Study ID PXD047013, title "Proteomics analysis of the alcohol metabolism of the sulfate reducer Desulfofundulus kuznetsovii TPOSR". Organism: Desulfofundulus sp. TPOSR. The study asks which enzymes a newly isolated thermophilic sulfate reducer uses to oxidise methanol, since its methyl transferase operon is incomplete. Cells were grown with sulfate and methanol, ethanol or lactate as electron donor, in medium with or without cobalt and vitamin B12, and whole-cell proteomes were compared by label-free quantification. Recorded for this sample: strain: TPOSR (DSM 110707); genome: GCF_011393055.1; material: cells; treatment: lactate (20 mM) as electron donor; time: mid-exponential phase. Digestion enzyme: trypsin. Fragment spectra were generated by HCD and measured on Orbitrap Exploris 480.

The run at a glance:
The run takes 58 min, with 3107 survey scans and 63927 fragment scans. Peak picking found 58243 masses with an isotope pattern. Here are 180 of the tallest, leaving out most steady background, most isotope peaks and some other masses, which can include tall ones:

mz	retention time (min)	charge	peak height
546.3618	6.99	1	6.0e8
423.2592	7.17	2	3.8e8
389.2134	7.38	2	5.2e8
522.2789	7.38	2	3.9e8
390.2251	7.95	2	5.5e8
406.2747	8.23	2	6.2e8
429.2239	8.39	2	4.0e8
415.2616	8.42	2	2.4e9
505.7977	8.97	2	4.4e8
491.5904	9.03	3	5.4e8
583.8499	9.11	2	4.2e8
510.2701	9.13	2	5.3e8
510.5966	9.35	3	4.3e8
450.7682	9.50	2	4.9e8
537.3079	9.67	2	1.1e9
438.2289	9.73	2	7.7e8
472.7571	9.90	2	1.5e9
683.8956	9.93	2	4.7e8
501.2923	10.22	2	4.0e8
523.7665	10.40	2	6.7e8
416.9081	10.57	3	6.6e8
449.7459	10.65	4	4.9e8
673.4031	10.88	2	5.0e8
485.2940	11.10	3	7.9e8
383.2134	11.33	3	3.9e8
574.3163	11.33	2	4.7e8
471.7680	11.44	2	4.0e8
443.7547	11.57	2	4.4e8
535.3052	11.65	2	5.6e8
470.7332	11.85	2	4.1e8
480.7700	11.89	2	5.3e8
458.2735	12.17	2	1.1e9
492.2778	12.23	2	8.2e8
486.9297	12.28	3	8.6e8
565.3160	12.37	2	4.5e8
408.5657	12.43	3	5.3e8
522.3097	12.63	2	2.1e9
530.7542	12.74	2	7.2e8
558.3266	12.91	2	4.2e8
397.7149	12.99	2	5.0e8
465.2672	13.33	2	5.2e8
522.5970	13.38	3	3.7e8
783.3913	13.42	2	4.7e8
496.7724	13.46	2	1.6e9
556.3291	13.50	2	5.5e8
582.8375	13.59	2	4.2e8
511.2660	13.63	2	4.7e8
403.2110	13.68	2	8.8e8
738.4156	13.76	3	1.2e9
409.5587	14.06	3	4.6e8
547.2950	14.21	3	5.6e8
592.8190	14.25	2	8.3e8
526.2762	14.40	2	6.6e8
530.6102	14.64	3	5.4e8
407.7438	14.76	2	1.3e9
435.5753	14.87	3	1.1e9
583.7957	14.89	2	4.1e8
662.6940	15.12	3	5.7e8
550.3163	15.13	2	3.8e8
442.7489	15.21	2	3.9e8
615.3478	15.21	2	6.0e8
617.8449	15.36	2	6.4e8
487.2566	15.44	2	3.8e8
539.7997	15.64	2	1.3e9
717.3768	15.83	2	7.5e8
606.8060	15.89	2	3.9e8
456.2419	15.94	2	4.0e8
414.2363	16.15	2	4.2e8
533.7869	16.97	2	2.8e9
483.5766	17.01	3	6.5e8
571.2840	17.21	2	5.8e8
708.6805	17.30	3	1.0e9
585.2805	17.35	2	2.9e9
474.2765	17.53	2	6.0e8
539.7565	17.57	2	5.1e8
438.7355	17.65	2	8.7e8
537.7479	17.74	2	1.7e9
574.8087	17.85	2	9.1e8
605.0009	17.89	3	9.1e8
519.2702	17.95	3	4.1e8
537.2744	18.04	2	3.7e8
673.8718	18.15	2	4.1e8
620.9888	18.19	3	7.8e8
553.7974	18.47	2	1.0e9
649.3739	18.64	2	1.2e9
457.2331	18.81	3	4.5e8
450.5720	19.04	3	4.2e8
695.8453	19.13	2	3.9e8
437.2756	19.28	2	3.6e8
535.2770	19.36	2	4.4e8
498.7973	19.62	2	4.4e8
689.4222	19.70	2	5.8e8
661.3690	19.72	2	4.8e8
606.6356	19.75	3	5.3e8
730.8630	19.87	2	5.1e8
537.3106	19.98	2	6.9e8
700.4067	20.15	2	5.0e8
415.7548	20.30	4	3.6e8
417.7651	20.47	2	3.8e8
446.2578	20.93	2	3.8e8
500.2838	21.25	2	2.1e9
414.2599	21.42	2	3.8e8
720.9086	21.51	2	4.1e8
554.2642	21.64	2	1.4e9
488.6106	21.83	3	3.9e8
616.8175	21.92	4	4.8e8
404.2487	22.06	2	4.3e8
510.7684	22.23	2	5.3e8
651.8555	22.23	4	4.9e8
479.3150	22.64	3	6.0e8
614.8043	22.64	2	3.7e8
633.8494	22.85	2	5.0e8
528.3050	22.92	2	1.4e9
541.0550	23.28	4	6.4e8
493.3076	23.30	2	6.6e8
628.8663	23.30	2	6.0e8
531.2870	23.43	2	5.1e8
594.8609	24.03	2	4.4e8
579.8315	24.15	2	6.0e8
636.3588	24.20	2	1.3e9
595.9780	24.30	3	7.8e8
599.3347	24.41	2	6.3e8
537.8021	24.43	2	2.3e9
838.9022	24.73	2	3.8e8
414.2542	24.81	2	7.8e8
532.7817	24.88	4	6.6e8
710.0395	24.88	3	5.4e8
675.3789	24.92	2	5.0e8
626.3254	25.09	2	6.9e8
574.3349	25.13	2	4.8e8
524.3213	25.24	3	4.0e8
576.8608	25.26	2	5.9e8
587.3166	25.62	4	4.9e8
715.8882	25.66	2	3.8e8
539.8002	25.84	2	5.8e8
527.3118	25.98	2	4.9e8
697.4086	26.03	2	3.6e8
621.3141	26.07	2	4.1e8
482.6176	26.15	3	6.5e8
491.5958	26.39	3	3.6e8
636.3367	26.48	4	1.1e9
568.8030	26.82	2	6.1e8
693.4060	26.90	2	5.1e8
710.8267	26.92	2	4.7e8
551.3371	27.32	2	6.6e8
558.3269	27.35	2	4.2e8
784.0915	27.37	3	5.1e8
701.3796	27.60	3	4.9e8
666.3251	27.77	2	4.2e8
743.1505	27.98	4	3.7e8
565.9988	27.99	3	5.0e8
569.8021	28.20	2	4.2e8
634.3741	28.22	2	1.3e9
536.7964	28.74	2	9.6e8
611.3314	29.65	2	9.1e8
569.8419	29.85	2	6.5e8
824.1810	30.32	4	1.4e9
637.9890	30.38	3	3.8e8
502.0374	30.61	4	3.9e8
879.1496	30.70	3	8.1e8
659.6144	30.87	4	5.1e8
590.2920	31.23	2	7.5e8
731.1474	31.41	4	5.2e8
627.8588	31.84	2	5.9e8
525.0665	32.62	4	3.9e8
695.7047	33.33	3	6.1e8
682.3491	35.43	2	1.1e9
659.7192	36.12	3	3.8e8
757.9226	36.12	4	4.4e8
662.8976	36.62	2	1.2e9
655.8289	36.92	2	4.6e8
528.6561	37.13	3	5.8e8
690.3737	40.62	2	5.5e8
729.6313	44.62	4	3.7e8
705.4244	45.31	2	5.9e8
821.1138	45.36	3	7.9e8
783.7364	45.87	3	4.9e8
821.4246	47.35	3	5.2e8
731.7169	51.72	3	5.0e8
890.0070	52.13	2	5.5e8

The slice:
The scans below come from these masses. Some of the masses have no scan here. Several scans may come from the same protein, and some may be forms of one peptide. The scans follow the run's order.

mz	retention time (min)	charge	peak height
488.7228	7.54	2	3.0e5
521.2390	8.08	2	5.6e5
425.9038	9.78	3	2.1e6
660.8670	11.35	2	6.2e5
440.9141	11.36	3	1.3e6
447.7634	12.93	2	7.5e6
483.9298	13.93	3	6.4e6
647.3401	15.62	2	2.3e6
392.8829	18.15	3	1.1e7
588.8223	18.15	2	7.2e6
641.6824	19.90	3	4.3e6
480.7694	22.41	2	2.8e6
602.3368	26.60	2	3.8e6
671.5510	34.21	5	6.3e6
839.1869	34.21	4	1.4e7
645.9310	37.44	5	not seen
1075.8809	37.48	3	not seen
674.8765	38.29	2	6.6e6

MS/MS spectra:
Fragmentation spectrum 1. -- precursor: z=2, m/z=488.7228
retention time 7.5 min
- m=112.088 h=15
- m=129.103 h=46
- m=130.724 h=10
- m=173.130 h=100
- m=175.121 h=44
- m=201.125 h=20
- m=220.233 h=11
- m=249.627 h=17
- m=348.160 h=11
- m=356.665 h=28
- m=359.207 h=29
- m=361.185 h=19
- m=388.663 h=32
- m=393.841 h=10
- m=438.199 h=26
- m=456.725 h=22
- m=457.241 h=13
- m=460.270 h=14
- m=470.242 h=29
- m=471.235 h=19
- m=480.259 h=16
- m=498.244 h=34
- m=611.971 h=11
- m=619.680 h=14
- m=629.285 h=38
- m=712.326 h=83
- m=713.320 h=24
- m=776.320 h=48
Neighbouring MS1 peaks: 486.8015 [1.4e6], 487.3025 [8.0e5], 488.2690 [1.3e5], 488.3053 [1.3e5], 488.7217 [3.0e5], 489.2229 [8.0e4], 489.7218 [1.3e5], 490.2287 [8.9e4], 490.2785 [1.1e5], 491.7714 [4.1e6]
Putative peptide: TVM(+15.99)MHEGR - 99%
Peak identities: 173.130 a(2), 712.326 y(6)-CH4SO, 776.320 y(6), 175.121 y(1), 629.285 y(5), 498.244 y(4), 388.663 y(6)++, 356.665 y(6)-CH4SO++, 438.199 y(7)++, 456.725 parent-CH4SO++, 201.125 b(2), 361.185 y(3), 249.627 y(4)++, 112.088 imm(R-NH3), 348.160 b(3)

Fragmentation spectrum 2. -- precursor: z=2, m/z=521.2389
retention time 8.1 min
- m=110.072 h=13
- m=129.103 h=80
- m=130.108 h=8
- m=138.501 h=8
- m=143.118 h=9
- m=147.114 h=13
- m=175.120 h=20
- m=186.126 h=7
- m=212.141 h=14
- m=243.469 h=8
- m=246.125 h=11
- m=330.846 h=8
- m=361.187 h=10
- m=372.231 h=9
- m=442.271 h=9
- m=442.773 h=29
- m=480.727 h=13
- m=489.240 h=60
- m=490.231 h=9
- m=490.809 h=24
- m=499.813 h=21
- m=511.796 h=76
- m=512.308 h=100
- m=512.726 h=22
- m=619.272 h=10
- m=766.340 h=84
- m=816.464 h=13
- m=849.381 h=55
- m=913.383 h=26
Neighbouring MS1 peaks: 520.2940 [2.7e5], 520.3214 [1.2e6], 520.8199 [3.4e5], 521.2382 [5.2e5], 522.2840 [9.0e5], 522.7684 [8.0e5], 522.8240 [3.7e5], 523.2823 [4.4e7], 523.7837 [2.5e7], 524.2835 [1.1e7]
Putative peptide: KM(+15.99)FEEGER - 99%
Peak identities: 766.340 y(6), 489.240 parent-CH4SO++, 849.381 y(7)-CH4SO, 913.383 y(7), 512.726 parent-NH3++, 175.120 y(1), 212.141 b(2)-CH4SO, 619.272 y(5), 361.187 y(3), 490.231 y(4)

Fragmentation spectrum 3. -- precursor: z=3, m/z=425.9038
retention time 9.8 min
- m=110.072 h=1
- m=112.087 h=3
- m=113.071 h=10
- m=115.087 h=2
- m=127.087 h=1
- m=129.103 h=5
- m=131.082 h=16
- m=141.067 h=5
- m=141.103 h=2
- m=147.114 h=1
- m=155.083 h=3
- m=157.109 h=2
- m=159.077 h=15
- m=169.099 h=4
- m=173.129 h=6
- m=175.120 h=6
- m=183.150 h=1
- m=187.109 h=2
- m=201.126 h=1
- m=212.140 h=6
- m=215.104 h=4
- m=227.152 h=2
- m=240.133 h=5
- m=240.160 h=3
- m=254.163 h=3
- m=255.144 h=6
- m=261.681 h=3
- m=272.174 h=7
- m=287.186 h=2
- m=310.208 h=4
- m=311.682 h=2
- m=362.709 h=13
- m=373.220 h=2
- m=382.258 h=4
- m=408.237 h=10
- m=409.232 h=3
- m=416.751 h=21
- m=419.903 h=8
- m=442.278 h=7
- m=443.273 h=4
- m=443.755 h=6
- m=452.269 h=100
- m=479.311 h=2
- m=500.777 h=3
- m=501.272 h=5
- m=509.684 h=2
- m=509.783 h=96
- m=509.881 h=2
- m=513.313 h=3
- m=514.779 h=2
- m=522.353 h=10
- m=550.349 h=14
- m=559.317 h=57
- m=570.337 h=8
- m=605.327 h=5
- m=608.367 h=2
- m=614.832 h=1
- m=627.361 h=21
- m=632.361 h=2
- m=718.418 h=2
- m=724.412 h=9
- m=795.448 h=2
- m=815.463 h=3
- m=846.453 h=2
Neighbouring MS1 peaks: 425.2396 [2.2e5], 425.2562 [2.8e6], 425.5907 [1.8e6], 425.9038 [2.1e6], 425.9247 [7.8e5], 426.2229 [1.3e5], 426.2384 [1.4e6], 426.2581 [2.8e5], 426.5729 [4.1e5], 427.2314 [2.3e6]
Putative peptide: GTVDAPIGRHPR - 99%
Peak identities: 452.269 y(8)++, 509.783 y(9)++, 559.317 y(10)++, 416.751 y(7)++, 131.082 a(2), 159.077 b(2), 408.237 y(7)-NH3++, 419.903 parent-H2O+++, 272.174 y(2), 175.120 y(1), 173.129 int. TV-CO, 443.755 y(8)-NH3++, 255.144 y(2)-NH3, 501.272 y(9)-NH3++, 141.067 b(2)-H2O, 605.327 y(5)-NH3, 240.133 b(3)-H2O, 215.104 int. VD, 169.099 int. AP, 500.777 y(9)-H2O++, 409.232 y(3), 815.463 y(7)-NH3, 254.163 y(2)-H2O, 112.087 imm(R-NH3), 311.682 y(5)++, 141.103 int. AP-CO, 157.109 y(1)-H2O, 187.109 int. VD-CO, 718.418 y(6)-NH3, 201.126 int. TV, 110.072 imm(H)

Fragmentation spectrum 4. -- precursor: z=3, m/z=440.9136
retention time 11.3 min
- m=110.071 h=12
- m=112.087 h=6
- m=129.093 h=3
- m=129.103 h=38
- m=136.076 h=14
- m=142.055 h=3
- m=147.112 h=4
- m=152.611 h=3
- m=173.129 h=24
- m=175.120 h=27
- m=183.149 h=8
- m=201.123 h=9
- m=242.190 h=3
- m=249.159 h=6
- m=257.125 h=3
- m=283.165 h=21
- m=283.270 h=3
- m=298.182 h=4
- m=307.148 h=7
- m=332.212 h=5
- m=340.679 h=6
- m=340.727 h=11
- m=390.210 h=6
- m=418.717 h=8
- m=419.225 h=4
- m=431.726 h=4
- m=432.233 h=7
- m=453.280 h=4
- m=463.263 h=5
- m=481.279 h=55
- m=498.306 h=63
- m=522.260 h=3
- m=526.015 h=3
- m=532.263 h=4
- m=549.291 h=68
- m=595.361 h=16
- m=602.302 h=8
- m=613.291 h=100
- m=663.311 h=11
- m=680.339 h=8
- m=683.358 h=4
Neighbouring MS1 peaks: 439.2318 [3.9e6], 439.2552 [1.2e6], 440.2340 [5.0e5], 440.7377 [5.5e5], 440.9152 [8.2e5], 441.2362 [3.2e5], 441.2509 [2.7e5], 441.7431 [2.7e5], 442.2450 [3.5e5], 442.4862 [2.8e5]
Putative peptide: KLAANPIPGM(+15.99)HR - 90%
Peak identities: 613.291 y(5), 549.291 y(5)-CH4SO, 498.306 b(5), 481.279 b(5)-NH3, 175.120 y(1), 595.361 b(6), 110.071 imm(H), 307.148 y(5)++, 112.087 imm(R-NH3), 298.182 b(6)++, 242.190 b(2), 257.125 int. AAN

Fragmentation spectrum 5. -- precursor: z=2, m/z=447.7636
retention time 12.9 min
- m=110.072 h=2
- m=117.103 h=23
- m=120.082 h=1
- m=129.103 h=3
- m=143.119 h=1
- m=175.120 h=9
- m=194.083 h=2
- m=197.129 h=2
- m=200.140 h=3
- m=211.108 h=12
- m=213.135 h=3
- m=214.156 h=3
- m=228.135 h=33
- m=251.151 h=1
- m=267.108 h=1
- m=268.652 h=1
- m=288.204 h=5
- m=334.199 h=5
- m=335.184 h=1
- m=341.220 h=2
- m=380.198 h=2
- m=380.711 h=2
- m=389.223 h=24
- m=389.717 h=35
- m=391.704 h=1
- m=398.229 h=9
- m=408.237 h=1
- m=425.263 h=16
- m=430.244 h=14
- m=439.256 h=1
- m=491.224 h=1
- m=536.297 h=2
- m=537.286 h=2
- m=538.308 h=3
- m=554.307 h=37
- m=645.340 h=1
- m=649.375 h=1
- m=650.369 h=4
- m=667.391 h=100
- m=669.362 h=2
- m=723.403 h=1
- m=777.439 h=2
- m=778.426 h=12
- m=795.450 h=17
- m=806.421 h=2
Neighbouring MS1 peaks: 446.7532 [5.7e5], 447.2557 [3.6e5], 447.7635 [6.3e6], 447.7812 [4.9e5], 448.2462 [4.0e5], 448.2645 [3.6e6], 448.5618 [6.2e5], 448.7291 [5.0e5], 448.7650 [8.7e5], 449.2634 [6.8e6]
Putative peptide: VQIEHLR - 99%
Peak identities: 667.391 y(5), 554.307 y(4), 389.717 y(6)-NH3++, 228.135 b(2), 389.223 y(6)-H2O++, 795.450 y(6), 425.263 y(3), 778.426 y(6)-NH3, 211.108 b(2)-NH3, 175.120 y(1), 398.229 y(6)++, 288.204 y(2), 334.199 y(5)++, 650.369 y(5)-NH3, 200.140 a(2), 777.439 y(6)-H2O, 110.072 imm(H), 536.297 y(4)-H2O, 341.220 b(3), 408.237 y(3)-NH3, 251.151 int. HL, 649.375 y(5)-H2O, 267.108 int. EH, 268.652 y(4)-H2O++

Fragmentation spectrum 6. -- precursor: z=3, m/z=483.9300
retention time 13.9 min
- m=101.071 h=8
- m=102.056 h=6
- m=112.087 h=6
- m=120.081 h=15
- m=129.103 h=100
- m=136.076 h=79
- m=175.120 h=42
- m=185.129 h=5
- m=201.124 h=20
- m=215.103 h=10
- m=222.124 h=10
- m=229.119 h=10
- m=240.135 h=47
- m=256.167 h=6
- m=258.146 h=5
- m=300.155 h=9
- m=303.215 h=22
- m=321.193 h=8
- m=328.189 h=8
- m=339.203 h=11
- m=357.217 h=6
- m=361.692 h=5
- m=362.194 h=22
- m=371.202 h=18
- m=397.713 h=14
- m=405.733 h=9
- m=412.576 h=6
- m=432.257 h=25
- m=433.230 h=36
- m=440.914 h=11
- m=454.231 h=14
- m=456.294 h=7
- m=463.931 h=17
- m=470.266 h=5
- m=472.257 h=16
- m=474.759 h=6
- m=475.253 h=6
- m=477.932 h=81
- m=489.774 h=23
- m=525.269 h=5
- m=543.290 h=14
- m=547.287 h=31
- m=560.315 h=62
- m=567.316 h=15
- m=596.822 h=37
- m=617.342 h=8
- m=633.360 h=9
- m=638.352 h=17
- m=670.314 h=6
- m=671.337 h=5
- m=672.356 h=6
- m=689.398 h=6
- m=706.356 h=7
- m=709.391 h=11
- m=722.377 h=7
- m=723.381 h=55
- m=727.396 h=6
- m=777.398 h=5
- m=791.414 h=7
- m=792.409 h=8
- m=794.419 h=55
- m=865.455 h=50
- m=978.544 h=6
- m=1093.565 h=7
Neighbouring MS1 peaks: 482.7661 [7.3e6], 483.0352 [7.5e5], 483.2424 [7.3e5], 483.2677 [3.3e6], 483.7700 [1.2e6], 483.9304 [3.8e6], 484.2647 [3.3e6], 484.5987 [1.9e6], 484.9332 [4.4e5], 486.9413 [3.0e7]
Putative peptide: EKVDIAAYQEKR - 99%
Peak identities: 136.076 imm(Y), 560.315 y(4), 723.381 y(5), 794.419 y(6), 865.455 y(7), 240.135 b(2)-H2O, 175.120 y(1), 596.822 y(10)++, 433.230 y(7)++, 547.287 y(9)++, 432.257 y(3), 489.774 y(8)++, 362.194 y(5)++, 303.215 y(2), 201.124 int. DI-CO, 638.352 b(6)-H2O, 567.316 b(5)-H2O, 543.290 y(4)-NH3, 397.713 y(6)++, 454.231 b(4)-H2O, 709.391 b(7)-H2O, 339.203 b(3)-H2O, 440.914 y(11)+++, 229.119 int. DI, 215.103 int. VD, 300.155 int. DIA, 328.189 int. VDI, 101.071 imm(Q), 706.356 y(5)-NH3, 1093.565 y(9), 978.544 y(8), 102.056 a(1), 727.396 b(7), 357.217 b(3), 112.087 imm(R-NH3), 256.167 int. IAA, 258.146 b(2), 185.129 int. IA, 777.398 y(6)-NH3

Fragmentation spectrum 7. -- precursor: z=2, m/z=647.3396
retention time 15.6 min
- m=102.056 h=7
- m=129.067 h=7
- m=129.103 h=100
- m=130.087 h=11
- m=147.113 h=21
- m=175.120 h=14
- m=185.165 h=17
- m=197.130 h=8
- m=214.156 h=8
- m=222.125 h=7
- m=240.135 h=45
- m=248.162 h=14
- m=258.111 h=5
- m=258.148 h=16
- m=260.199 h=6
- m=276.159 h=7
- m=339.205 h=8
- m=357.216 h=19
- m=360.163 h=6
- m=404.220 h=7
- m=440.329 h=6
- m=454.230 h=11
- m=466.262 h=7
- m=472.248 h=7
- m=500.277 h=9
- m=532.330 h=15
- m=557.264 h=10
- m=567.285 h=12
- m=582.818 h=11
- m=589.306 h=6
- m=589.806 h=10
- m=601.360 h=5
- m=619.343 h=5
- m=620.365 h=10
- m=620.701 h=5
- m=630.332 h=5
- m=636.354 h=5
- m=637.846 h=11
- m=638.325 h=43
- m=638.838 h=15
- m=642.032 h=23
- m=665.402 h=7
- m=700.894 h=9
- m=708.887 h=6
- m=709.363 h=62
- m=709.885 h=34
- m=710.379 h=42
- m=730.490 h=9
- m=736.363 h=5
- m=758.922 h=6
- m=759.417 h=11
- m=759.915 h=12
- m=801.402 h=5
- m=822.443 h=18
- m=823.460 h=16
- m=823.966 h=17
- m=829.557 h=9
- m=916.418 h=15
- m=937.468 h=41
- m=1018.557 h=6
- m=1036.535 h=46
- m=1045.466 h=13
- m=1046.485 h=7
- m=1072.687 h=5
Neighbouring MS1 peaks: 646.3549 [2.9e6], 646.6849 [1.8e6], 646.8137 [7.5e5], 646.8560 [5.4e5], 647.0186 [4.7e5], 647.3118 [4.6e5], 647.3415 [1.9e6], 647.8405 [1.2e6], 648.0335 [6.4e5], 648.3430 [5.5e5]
Compared with scan 6, the neutral mass is about 156.10 Da lighter. Shared peaks include that scan's b(2) and b(3). Moved by the same mass: scan 6's y(2) to 147.113 (y(1) here), y(3) to 276.159 (y(2) here), y(4) to 404.220 (y(3) here), y(5) to 567.285 (y(4) here), y(6) to 638.325 (y(5) here).
Putative peptide: EKVDIAAYQEK - 99%
Peak identities: 129.103 y(1)-H2O, 709.363 y(6), 1036.535 y(9), 240.135 b(2)-H2O, 638.325 y(5), 710.379 b(7)-NH3, 937.468 y(8), 147.113 y(1), 357.216 b(3), 822.443 y(7), 258.148 b(2), 638.838 parent-NH3++, 567.285 y(4), 582.818 y(10)++, 454.230 b(4)-H2O, 130.087 y(1)-NH3, 339.205 b(3)-H2O, 404.220 y(3), 276.159 y(2), 102.056 a(1), 472.248 b(4), 258.111 int. QE

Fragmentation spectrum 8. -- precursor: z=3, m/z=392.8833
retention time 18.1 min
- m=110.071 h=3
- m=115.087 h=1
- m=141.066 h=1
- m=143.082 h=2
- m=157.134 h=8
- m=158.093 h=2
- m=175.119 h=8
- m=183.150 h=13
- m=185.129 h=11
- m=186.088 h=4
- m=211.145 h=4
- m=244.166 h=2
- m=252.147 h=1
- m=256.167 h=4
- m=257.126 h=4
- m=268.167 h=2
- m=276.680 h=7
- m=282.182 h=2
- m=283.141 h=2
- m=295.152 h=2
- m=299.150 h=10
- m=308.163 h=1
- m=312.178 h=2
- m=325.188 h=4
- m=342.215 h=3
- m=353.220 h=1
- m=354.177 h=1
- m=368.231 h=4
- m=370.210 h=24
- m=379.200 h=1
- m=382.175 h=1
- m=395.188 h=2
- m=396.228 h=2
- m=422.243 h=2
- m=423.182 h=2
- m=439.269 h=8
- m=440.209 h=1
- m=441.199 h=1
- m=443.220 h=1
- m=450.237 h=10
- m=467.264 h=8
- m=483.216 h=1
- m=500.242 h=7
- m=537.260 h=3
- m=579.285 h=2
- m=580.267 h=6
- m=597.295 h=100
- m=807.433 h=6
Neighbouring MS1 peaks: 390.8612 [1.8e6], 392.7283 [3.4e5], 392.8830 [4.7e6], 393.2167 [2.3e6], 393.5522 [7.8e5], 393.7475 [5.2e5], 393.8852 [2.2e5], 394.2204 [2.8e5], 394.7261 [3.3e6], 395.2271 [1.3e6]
Putative peptide: LAANPIPGMHR - 99%
Peak identities: 597.295 y(5), 370.210 b(4), 183.150 int. PI-CO, 185.129 b(2), 299.150 y(5)++, 450.237 b(5)-NH3, 157.134 a(2), 439.269 a(5), 467.264 b(5), 175.119 y(1), 500.242 y(4), 580.267 y(5)-NH3, 807.433 y(7), 186.088 int. AN, 256.167 b(3), 257.126 int. AAN, 325.188 int. NPI, 211.145 int. PI, 342.215 a(4), 110.071 imm(H), 283.141 int. ANP, 268.167 int. IPG, 422.243 int. NPIP, 423.182 int. PGMH, 312.178 y(2), 158.093 y(1)-NH3, 295.152 y(2)-NH3, 396.228 int. ANPI, 143.082 int. AA, 443.220 y(3), 115.087 int. AA-CO, 354.177 int. AANP, 483.216 y(4)-NH3

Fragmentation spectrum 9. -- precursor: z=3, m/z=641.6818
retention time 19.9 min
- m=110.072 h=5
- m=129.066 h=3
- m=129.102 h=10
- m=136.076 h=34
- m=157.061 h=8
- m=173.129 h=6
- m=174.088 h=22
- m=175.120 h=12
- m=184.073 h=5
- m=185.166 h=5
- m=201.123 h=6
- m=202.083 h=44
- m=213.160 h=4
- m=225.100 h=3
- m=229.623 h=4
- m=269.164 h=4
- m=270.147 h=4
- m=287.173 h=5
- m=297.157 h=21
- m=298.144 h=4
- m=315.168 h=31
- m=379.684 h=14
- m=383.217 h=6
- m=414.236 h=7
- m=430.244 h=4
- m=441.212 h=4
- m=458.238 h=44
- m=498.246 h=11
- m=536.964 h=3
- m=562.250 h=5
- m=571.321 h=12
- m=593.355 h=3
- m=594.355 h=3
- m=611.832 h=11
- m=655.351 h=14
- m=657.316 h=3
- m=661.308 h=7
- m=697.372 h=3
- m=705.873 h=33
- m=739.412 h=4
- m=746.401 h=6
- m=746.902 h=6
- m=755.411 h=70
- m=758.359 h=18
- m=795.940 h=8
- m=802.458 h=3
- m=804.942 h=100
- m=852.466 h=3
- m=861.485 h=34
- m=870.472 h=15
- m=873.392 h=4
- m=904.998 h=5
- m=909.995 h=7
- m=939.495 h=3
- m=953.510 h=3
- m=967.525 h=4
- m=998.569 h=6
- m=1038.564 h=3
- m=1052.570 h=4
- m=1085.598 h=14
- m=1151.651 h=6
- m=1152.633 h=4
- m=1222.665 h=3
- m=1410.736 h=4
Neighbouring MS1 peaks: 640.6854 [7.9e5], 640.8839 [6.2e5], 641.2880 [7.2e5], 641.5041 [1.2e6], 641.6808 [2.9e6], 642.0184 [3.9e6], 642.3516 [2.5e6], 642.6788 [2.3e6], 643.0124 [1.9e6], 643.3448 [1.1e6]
Putative peptide: NSIVVTSHSKDLALPGER - 99%
Peak identities: 804.942 y(15)++, 755.411 y(14)++, 202.083 b(2), 458.238 y(4), 861.485 y(16)++, 705.873 y(13)++, 315.168 b(3), 174.088 a(2), 297.157 b(3)-H2O, 870.472 y(8), 1085.598 y(10), 655.351 y(12)++, 571.321 y(5), 175.120 y(1), 611.832 y(11)++, 795.940 y(15)-H2O++, 414.236 b(4), 998.569 y(9), 173.129 int. SI-CO, 746.902 y(14)-H2O++ iso1, 201.123 int. SI, 746.401 y(14)-H2O++, 185.166 int. IV-CO, 287.173 a(3), 184.073 b(2)-H2O, 904.998 y(17)++, 110.072 imm(H), 1410.736 y(13), 298.144 b(3)-NH3, 441.212 y(4)-NH3, 213.160 int. IV, 229.623 y(4)++, 852.466 y(8)-H2O, 225.100 int. SH, 536.964 y(15)+++, 1222.665 y(11)
Probably mixed in: SNLGLTHHM(+15.99)FGRDHAGVGTYYDPYDAHR, 5+, precursor 641.50. Ions: 383.217 y(3), 498.246 y(4), 661.308 y(5), 758.359 y(6), 873.392 y(7)

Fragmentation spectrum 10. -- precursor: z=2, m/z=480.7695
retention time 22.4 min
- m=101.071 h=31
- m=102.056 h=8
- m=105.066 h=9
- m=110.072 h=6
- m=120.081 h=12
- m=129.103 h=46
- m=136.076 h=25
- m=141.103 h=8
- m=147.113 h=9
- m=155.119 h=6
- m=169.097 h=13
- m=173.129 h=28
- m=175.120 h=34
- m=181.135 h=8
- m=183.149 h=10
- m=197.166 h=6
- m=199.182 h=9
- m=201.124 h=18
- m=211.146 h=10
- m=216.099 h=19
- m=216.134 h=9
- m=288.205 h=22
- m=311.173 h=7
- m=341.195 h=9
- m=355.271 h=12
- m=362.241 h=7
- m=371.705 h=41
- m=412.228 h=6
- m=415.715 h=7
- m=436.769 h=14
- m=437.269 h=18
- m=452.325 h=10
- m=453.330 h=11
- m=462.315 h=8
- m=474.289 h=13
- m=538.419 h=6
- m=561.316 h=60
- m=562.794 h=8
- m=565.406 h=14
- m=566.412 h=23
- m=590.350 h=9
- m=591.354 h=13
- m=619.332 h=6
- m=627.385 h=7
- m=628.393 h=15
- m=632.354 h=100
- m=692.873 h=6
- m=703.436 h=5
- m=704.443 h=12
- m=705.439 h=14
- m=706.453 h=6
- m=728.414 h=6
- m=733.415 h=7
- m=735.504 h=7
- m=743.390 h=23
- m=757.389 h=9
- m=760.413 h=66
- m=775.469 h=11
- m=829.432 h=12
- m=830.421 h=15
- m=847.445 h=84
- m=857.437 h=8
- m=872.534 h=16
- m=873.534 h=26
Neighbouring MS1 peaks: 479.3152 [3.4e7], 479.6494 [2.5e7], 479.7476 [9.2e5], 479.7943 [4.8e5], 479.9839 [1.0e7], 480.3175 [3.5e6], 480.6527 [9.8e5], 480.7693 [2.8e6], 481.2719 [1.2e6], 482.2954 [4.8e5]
Putative peptide: LSQASWIR - 99%
Peak identities: 632.354 y(5), 847.445 y(7), 760.413 y(6), 561.316 y(4), 371.705 y(6)-H2O++, 175.120 y(1), 101.071 imm(Q), 173.129 a(2), 743.390 y(6)-NH3, 288.205 y(2), 216.099 int. SQ, 201.124 b(2), 830.421 y(7)-NH3, 474.289 y(3), 829.432 y(7)-H2O, 415.715 y(7)-NH3++, 311.173 b(3)-H2O

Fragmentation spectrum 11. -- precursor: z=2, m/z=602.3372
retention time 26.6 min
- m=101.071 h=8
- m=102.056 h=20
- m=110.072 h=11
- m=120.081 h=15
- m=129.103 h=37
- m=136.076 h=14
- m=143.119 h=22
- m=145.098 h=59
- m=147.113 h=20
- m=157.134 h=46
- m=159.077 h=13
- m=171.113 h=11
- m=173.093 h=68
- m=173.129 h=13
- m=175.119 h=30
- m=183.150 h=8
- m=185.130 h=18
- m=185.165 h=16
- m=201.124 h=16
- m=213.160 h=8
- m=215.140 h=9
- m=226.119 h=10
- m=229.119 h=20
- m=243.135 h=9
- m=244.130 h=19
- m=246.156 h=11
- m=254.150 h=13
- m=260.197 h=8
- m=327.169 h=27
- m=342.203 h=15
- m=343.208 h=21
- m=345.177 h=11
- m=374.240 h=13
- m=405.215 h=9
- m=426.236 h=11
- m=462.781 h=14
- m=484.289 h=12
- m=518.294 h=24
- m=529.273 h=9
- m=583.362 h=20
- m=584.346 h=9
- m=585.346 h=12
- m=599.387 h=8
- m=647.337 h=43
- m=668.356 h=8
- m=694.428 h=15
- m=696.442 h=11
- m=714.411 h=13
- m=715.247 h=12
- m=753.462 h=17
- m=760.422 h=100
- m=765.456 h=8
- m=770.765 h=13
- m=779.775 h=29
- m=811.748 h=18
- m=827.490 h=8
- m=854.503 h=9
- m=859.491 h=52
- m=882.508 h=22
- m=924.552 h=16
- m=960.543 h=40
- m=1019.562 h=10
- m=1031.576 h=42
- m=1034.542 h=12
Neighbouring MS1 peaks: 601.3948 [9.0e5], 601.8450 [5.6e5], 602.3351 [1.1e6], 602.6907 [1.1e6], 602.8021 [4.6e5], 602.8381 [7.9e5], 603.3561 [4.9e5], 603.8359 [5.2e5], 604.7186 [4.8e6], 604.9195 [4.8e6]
Putative peptide: TAATVLELTER - 99%
Peak identities: 760.422 y(6), 173.093 b(2), 145.098 a(2), 859.491 y(7), 647.337 y(5), 1031.576 y(9), 960.543 y(8), 175.119 y(1), 327.169 b(4)-H2O, 518.294 y(4), 102.056 imm(E), 244.130 b(3), 185.165 int. VL-CO, 201.124 int. TV, 342.203 int. VLE, 173.129 int. TV-CO, 426.236 b(5)-H2O, 345.177 b(4), 226.119 b(3)-H2O, 215.140 int. LT, 243.135 int. LE, 213.160 int. VL

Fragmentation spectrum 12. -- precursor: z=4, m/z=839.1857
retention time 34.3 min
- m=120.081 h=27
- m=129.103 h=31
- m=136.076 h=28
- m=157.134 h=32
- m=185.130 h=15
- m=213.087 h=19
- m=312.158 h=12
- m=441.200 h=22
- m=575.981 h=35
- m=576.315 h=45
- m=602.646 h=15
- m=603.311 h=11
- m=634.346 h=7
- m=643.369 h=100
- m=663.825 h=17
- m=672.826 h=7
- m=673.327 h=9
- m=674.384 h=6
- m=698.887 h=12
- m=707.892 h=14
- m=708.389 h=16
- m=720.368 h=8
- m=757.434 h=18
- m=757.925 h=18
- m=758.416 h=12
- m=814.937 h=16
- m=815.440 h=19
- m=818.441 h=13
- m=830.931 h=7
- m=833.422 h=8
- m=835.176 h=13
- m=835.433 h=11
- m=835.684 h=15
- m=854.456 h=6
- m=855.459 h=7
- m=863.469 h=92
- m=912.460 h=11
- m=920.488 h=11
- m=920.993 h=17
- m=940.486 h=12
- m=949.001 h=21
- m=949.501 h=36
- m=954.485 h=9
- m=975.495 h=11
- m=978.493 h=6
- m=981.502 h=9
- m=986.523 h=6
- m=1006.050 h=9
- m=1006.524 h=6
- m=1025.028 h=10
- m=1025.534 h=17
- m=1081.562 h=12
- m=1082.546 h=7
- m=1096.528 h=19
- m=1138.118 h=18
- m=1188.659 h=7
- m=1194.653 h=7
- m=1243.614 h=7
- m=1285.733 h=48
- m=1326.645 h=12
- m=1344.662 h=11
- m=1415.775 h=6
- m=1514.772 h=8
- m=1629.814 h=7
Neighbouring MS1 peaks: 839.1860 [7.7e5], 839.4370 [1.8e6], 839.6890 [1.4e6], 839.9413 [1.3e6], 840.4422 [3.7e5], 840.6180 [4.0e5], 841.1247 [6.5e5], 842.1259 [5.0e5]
Putative peptide: ALYGADKVYDFTLGNPDVEPPAAFKEELRK - 99%
Peak identities: 643.369 y(11)++, 863.469 y(15)++, 1285.733 y(11), 576.315 y(15)+++ iso1, 949.501 y(17)++ iso1, 575.981 y(15)+++, 157.134 a(2), 129.103 y(1)-H2O, 136.076 imm(Y), 120.081 imm(F), 441.200 int. PDVE, 949.001 y(17)++, 213.087 int. PD, 815.440 y(14)++ iso1, 1096.528 b(10), 757.434 y(13)++, 663.825 b(12)-H2O++, 920.993 y(16)++ iso1, 814.937 y(14)++, 708.389 y(12)++ iso1, 185.130 b(2), 707.892 y(12)++, 818.441 b(8), 940.486 y(17)-NH3++, 1326.645 b(12)-H2O, 312.158 int. PDV, 698.887 y(12)-H2O++, 1344.662 b(12), 920.488 y(16)++, 981.502 b(9), 673.327 b(12)++ iso1, 720.368 b(13)-H2O++, 1514.772 b(14), 1243.614 b(11), 672.826 b(12)++, 1188.659 y(10), 854.456 y(15)-H2O++, 674.384 y(5)

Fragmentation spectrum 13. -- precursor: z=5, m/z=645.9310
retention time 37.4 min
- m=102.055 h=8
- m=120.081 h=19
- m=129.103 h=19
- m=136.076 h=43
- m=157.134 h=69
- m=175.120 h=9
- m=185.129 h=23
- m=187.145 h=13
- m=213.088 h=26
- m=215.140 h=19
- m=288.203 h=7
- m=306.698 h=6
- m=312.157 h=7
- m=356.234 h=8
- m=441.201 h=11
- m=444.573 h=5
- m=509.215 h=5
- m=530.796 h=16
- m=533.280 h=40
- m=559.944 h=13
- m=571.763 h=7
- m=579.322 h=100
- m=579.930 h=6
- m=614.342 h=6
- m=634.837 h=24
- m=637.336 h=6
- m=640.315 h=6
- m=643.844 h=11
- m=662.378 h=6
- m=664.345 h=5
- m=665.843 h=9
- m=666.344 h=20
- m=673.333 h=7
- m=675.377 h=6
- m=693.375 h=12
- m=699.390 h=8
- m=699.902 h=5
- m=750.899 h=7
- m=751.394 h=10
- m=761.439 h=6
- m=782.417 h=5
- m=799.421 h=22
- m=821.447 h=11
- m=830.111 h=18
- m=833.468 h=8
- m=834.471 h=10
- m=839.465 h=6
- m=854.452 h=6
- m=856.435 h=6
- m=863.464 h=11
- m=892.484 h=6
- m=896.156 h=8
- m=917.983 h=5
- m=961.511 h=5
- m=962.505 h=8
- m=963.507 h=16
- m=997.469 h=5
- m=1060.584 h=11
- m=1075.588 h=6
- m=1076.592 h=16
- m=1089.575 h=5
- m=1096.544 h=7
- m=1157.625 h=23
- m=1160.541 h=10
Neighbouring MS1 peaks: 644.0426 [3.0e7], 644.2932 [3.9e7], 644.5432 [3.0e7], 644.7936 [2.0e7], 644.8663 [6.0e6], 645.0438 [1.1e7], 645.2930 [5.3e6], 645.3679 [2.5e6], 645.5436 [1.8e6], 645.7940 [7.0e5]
Relative to scan 12, the neutral mass is about 128.10 Da lighter. The peaks in common include that scan's b(2) and b(10). Shifted by that mass, divided by the ion's charge: that scan's y(10) to 1060.584 (y(9) here), y(11) to 1157.625 (y(10) here), y(11)++ to 579.322 (y(10)++ here), y(12)++ to 643.844 (y(11)++ here), y(13)++ to 693.375 (y(12)++ here).
Putative peptide: ALYGADKVYDFTLGNPDVEPPAAFKEELR - 99%
Peak identities: 579.322 y(10)++, 157.134 a(2), 136.076 imm(Y), 533.280 y(14)+++, 213.088 int. PD, 634.837 y(11)-H2O++, 185.129 b(2), 1157.625 y(10), 799.421 y(14)++, 120.081 imm(F), 215.140 int. TL, 963.507 y(8), 530.796 y(9)++, 187.145 int. TL-CO, 693.375 y(12)++, 441.201 int. PDVE, 643.844 y(11)++, 1060.584 y(9), 821.447 y(6), 751.394 y(13)++ iso1, 175.120 y(1), 102.055 imm(E), 288.203 y(2), 312.157 int. PDV, 750.899 y(13)++, 1096.544 b(10), 856.435 y(15)++, 892.484 y(7)

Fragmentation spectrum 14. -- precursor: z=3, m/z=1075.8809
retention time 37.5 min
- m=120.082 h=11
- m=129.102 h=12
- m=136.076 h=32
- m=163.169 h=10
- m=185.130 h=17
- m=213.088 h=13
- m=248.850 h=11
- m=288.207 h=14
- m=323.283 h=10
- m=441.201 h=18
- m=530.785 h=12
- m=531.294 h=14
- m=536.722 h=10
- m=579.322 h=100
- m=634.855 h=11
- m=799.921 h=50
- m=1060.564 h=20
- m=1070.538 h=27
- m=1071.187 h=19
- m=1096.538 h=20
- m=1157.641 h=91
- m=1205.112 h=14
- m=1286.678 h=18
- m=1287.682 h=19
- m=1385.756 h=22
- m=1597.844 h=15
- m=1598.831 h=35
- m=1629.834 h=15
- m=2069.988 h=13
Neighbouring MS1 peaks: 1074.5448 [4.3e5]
Same neutral mass as scan 13, in a different charge state and at about the same time. The peaks in common include scan 13's b(2), b(10), y(2), y(9), y(9)++, y(10) and y(10)++.
Putative peptide: ALYGADKVYDFTLGNPDVEPPAAFKEELR - 90%
Peak identities: 579.322 y(10)++, 1157.641 y(10), 136.076 imm(Y), 1385.756 y(12), 1060.564 y(9), 1096.538 b(10), 1287.682 y(11) iso1, 1286.678 y(11), 441.201 int. PDVE, 185.130 b(2), 1597.844 y(14), 288.207 y(2), 213.088 int. PD, 530.785 y(9)++, 120.082 imm(F)

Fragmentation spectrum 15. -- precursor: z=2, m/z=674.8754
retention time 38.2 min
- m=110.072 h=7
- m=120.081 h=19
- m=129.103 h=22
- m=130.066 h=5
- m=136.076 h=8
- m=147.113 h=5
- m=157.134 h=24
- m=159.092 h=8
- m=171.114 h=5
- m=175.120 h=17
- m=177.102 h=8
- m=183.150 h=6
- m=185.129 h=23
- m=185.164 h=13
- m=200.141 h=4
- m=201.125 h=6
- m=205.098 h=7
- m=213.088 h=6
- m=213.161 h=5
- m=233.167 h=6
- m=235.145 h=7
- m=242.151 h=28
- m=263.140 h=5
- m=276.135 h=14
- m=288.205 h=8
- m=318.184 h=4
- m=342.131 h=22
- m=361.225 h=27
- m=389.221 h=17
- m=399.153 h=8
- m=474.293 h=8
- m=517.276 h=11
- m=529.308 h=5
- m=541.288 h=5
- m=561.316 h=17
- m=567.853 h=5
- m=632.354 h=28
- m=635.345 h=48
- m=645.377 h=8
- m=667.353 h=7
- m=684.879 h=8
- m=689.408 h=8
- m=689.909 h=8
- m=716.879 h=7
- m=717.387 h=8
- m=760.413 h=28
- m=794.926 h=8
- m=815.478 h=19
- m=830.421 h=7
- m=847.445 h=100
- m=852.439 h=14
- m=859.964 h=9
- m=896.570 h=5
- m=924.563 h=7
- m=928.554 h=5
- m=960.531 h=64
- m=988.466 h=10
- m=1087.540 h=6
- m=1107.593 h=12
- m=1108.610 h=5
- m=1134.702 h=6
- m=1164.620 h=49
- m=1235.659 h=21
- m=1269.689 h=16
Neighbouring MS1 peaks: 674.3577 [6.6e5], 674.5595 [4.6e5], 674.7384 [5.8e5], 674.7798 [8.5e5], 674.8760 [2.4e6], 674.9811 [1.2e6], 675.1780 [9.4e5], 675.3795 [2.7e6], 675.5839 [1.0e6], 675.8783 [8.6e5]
Relative to scan 10, the neutral mass is about 388.21 Da heavier. The peaks in common include that scan's y(1), y(2), y(4), y(5), y(6) and y(7).
Putative peptide: IAGFLSQASWIR - 99%
Peak identities: 847.445 y(7), 960.531 y(8), 1164.620 y(10), 242.151 b(3), 760.413 y(6), 632.354 y(5), 361.225 a(4), 157.134 a(2), 185.129 b(2), 1235.659 y(11), 120.081 imm(F), 175.120 y(1), 561.316 y(4), 389.221 b(4), 276.135 int. AGF, 1107.593 y(9), 288.205 y(2), 177.102 int. GF-CO, 159.092 imm(W), 830.421 y(7)-NH3, 205.098 int. GF, 201.125 int. LS, 318.184 int. GFL

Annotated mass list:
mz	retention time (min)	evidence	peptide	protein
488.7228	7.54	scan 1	TVM(+15.99)MHEGR	Putative ABC transport system ATP-binding protein (A0A1M6JRC8)
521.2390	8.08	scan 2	KM(+15.99)FEEGER	a variant or close relative of Aspartate aminotransferase (A0A1M6MMJ2)
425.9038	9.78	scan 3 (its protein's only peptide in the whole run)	GTVDAPIGRHPR	Pseudouridine synthase (A0A6N7IS35) (rests on one peptide)
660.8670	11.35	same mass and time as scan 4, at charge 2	KLAANPIPGM(+15.99)HR	Aspartate aminotransferase (A0A1M6MMJ2)
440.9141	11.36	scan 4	KLAANPIPGM(+15.99)HR	Aspartate aminotransferase (A0A1M6MMJ2)
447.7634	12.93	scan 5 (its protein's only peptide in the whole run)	VQIEHLR	Spo0E like sporulation regulatory protein (A0A1M6KFE3) (rests on one peptide)
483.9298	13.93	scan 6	EKVDIAAYQEKR	Aspartate aminotransferase (A0A1M6MMJ2)
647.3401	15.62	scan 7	EKVDIAAYQEK	Aspartate aminotransferase (A0A1M6MMJ2)
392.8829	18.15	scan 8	LAANPIPGMHR	Aspartate aminotransferase (A0A1M6MMJ2)
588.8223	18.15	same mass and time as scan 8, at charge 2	LAANPIPGMHR	Aspartate aminotransferase (A0A1M6MMJ2)
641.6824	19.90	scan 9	NSIVVTSHSKDLALPGER	Aspartate aminotransferase (A0A1M6MMJ2)
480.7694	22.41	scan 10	LSQASWIR	Aspartate aminotransferase (A0A1M6MMJ2)
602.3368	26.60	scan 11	TAATVLELTER	Putative ABC transport system ATP-binding protein (A0A1M6JRC8)
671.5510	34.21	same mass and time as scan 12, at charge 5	ALYGADKVYDFTLGNPDVEPPAAFKEELRK	Aspartate aminotransferase (A0A1M6MMJ2)
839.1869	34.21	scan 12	ALYGADKVYDFTLGNPDVEPPAAFKEELRK	Aspartate aminotransferase (A0A1M6MMJ2)
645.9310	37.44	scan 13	ALYGADKVYDFTLGNPDVEPPAAFKEELR	Aspartate aminotransferase (A0A1M6MMJ2)
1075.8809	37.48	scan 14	ALYGADKVYDFTLGNPDVEPPAAFKEELR	Aspartate aminotransferase (A0A1M6MMJ2)
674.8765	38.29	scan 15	IAGFLSQASWIR	Aspartate aminotransferase (A0A1M6MMJ2)

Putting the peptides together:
- Scans 1 and 11: 2 peptides of Putative ABC transport system ATP-binding protein (SAMN02745219_02678, A0A1M6JRC8, Desulfofundulus thermosubterraneus). These scans cover residues 183-193 and 219-226 of its 266 residues.
- Scans 2, 4, 6, 7, 8, 9, 10, 12, 13, 14 and 15: 10 peptides of Aspartate aminotransferase (SAMN02745219_03478, A0A1M6MMJ2, Desulfofundulus thermosubterraneus) or of its close relatives.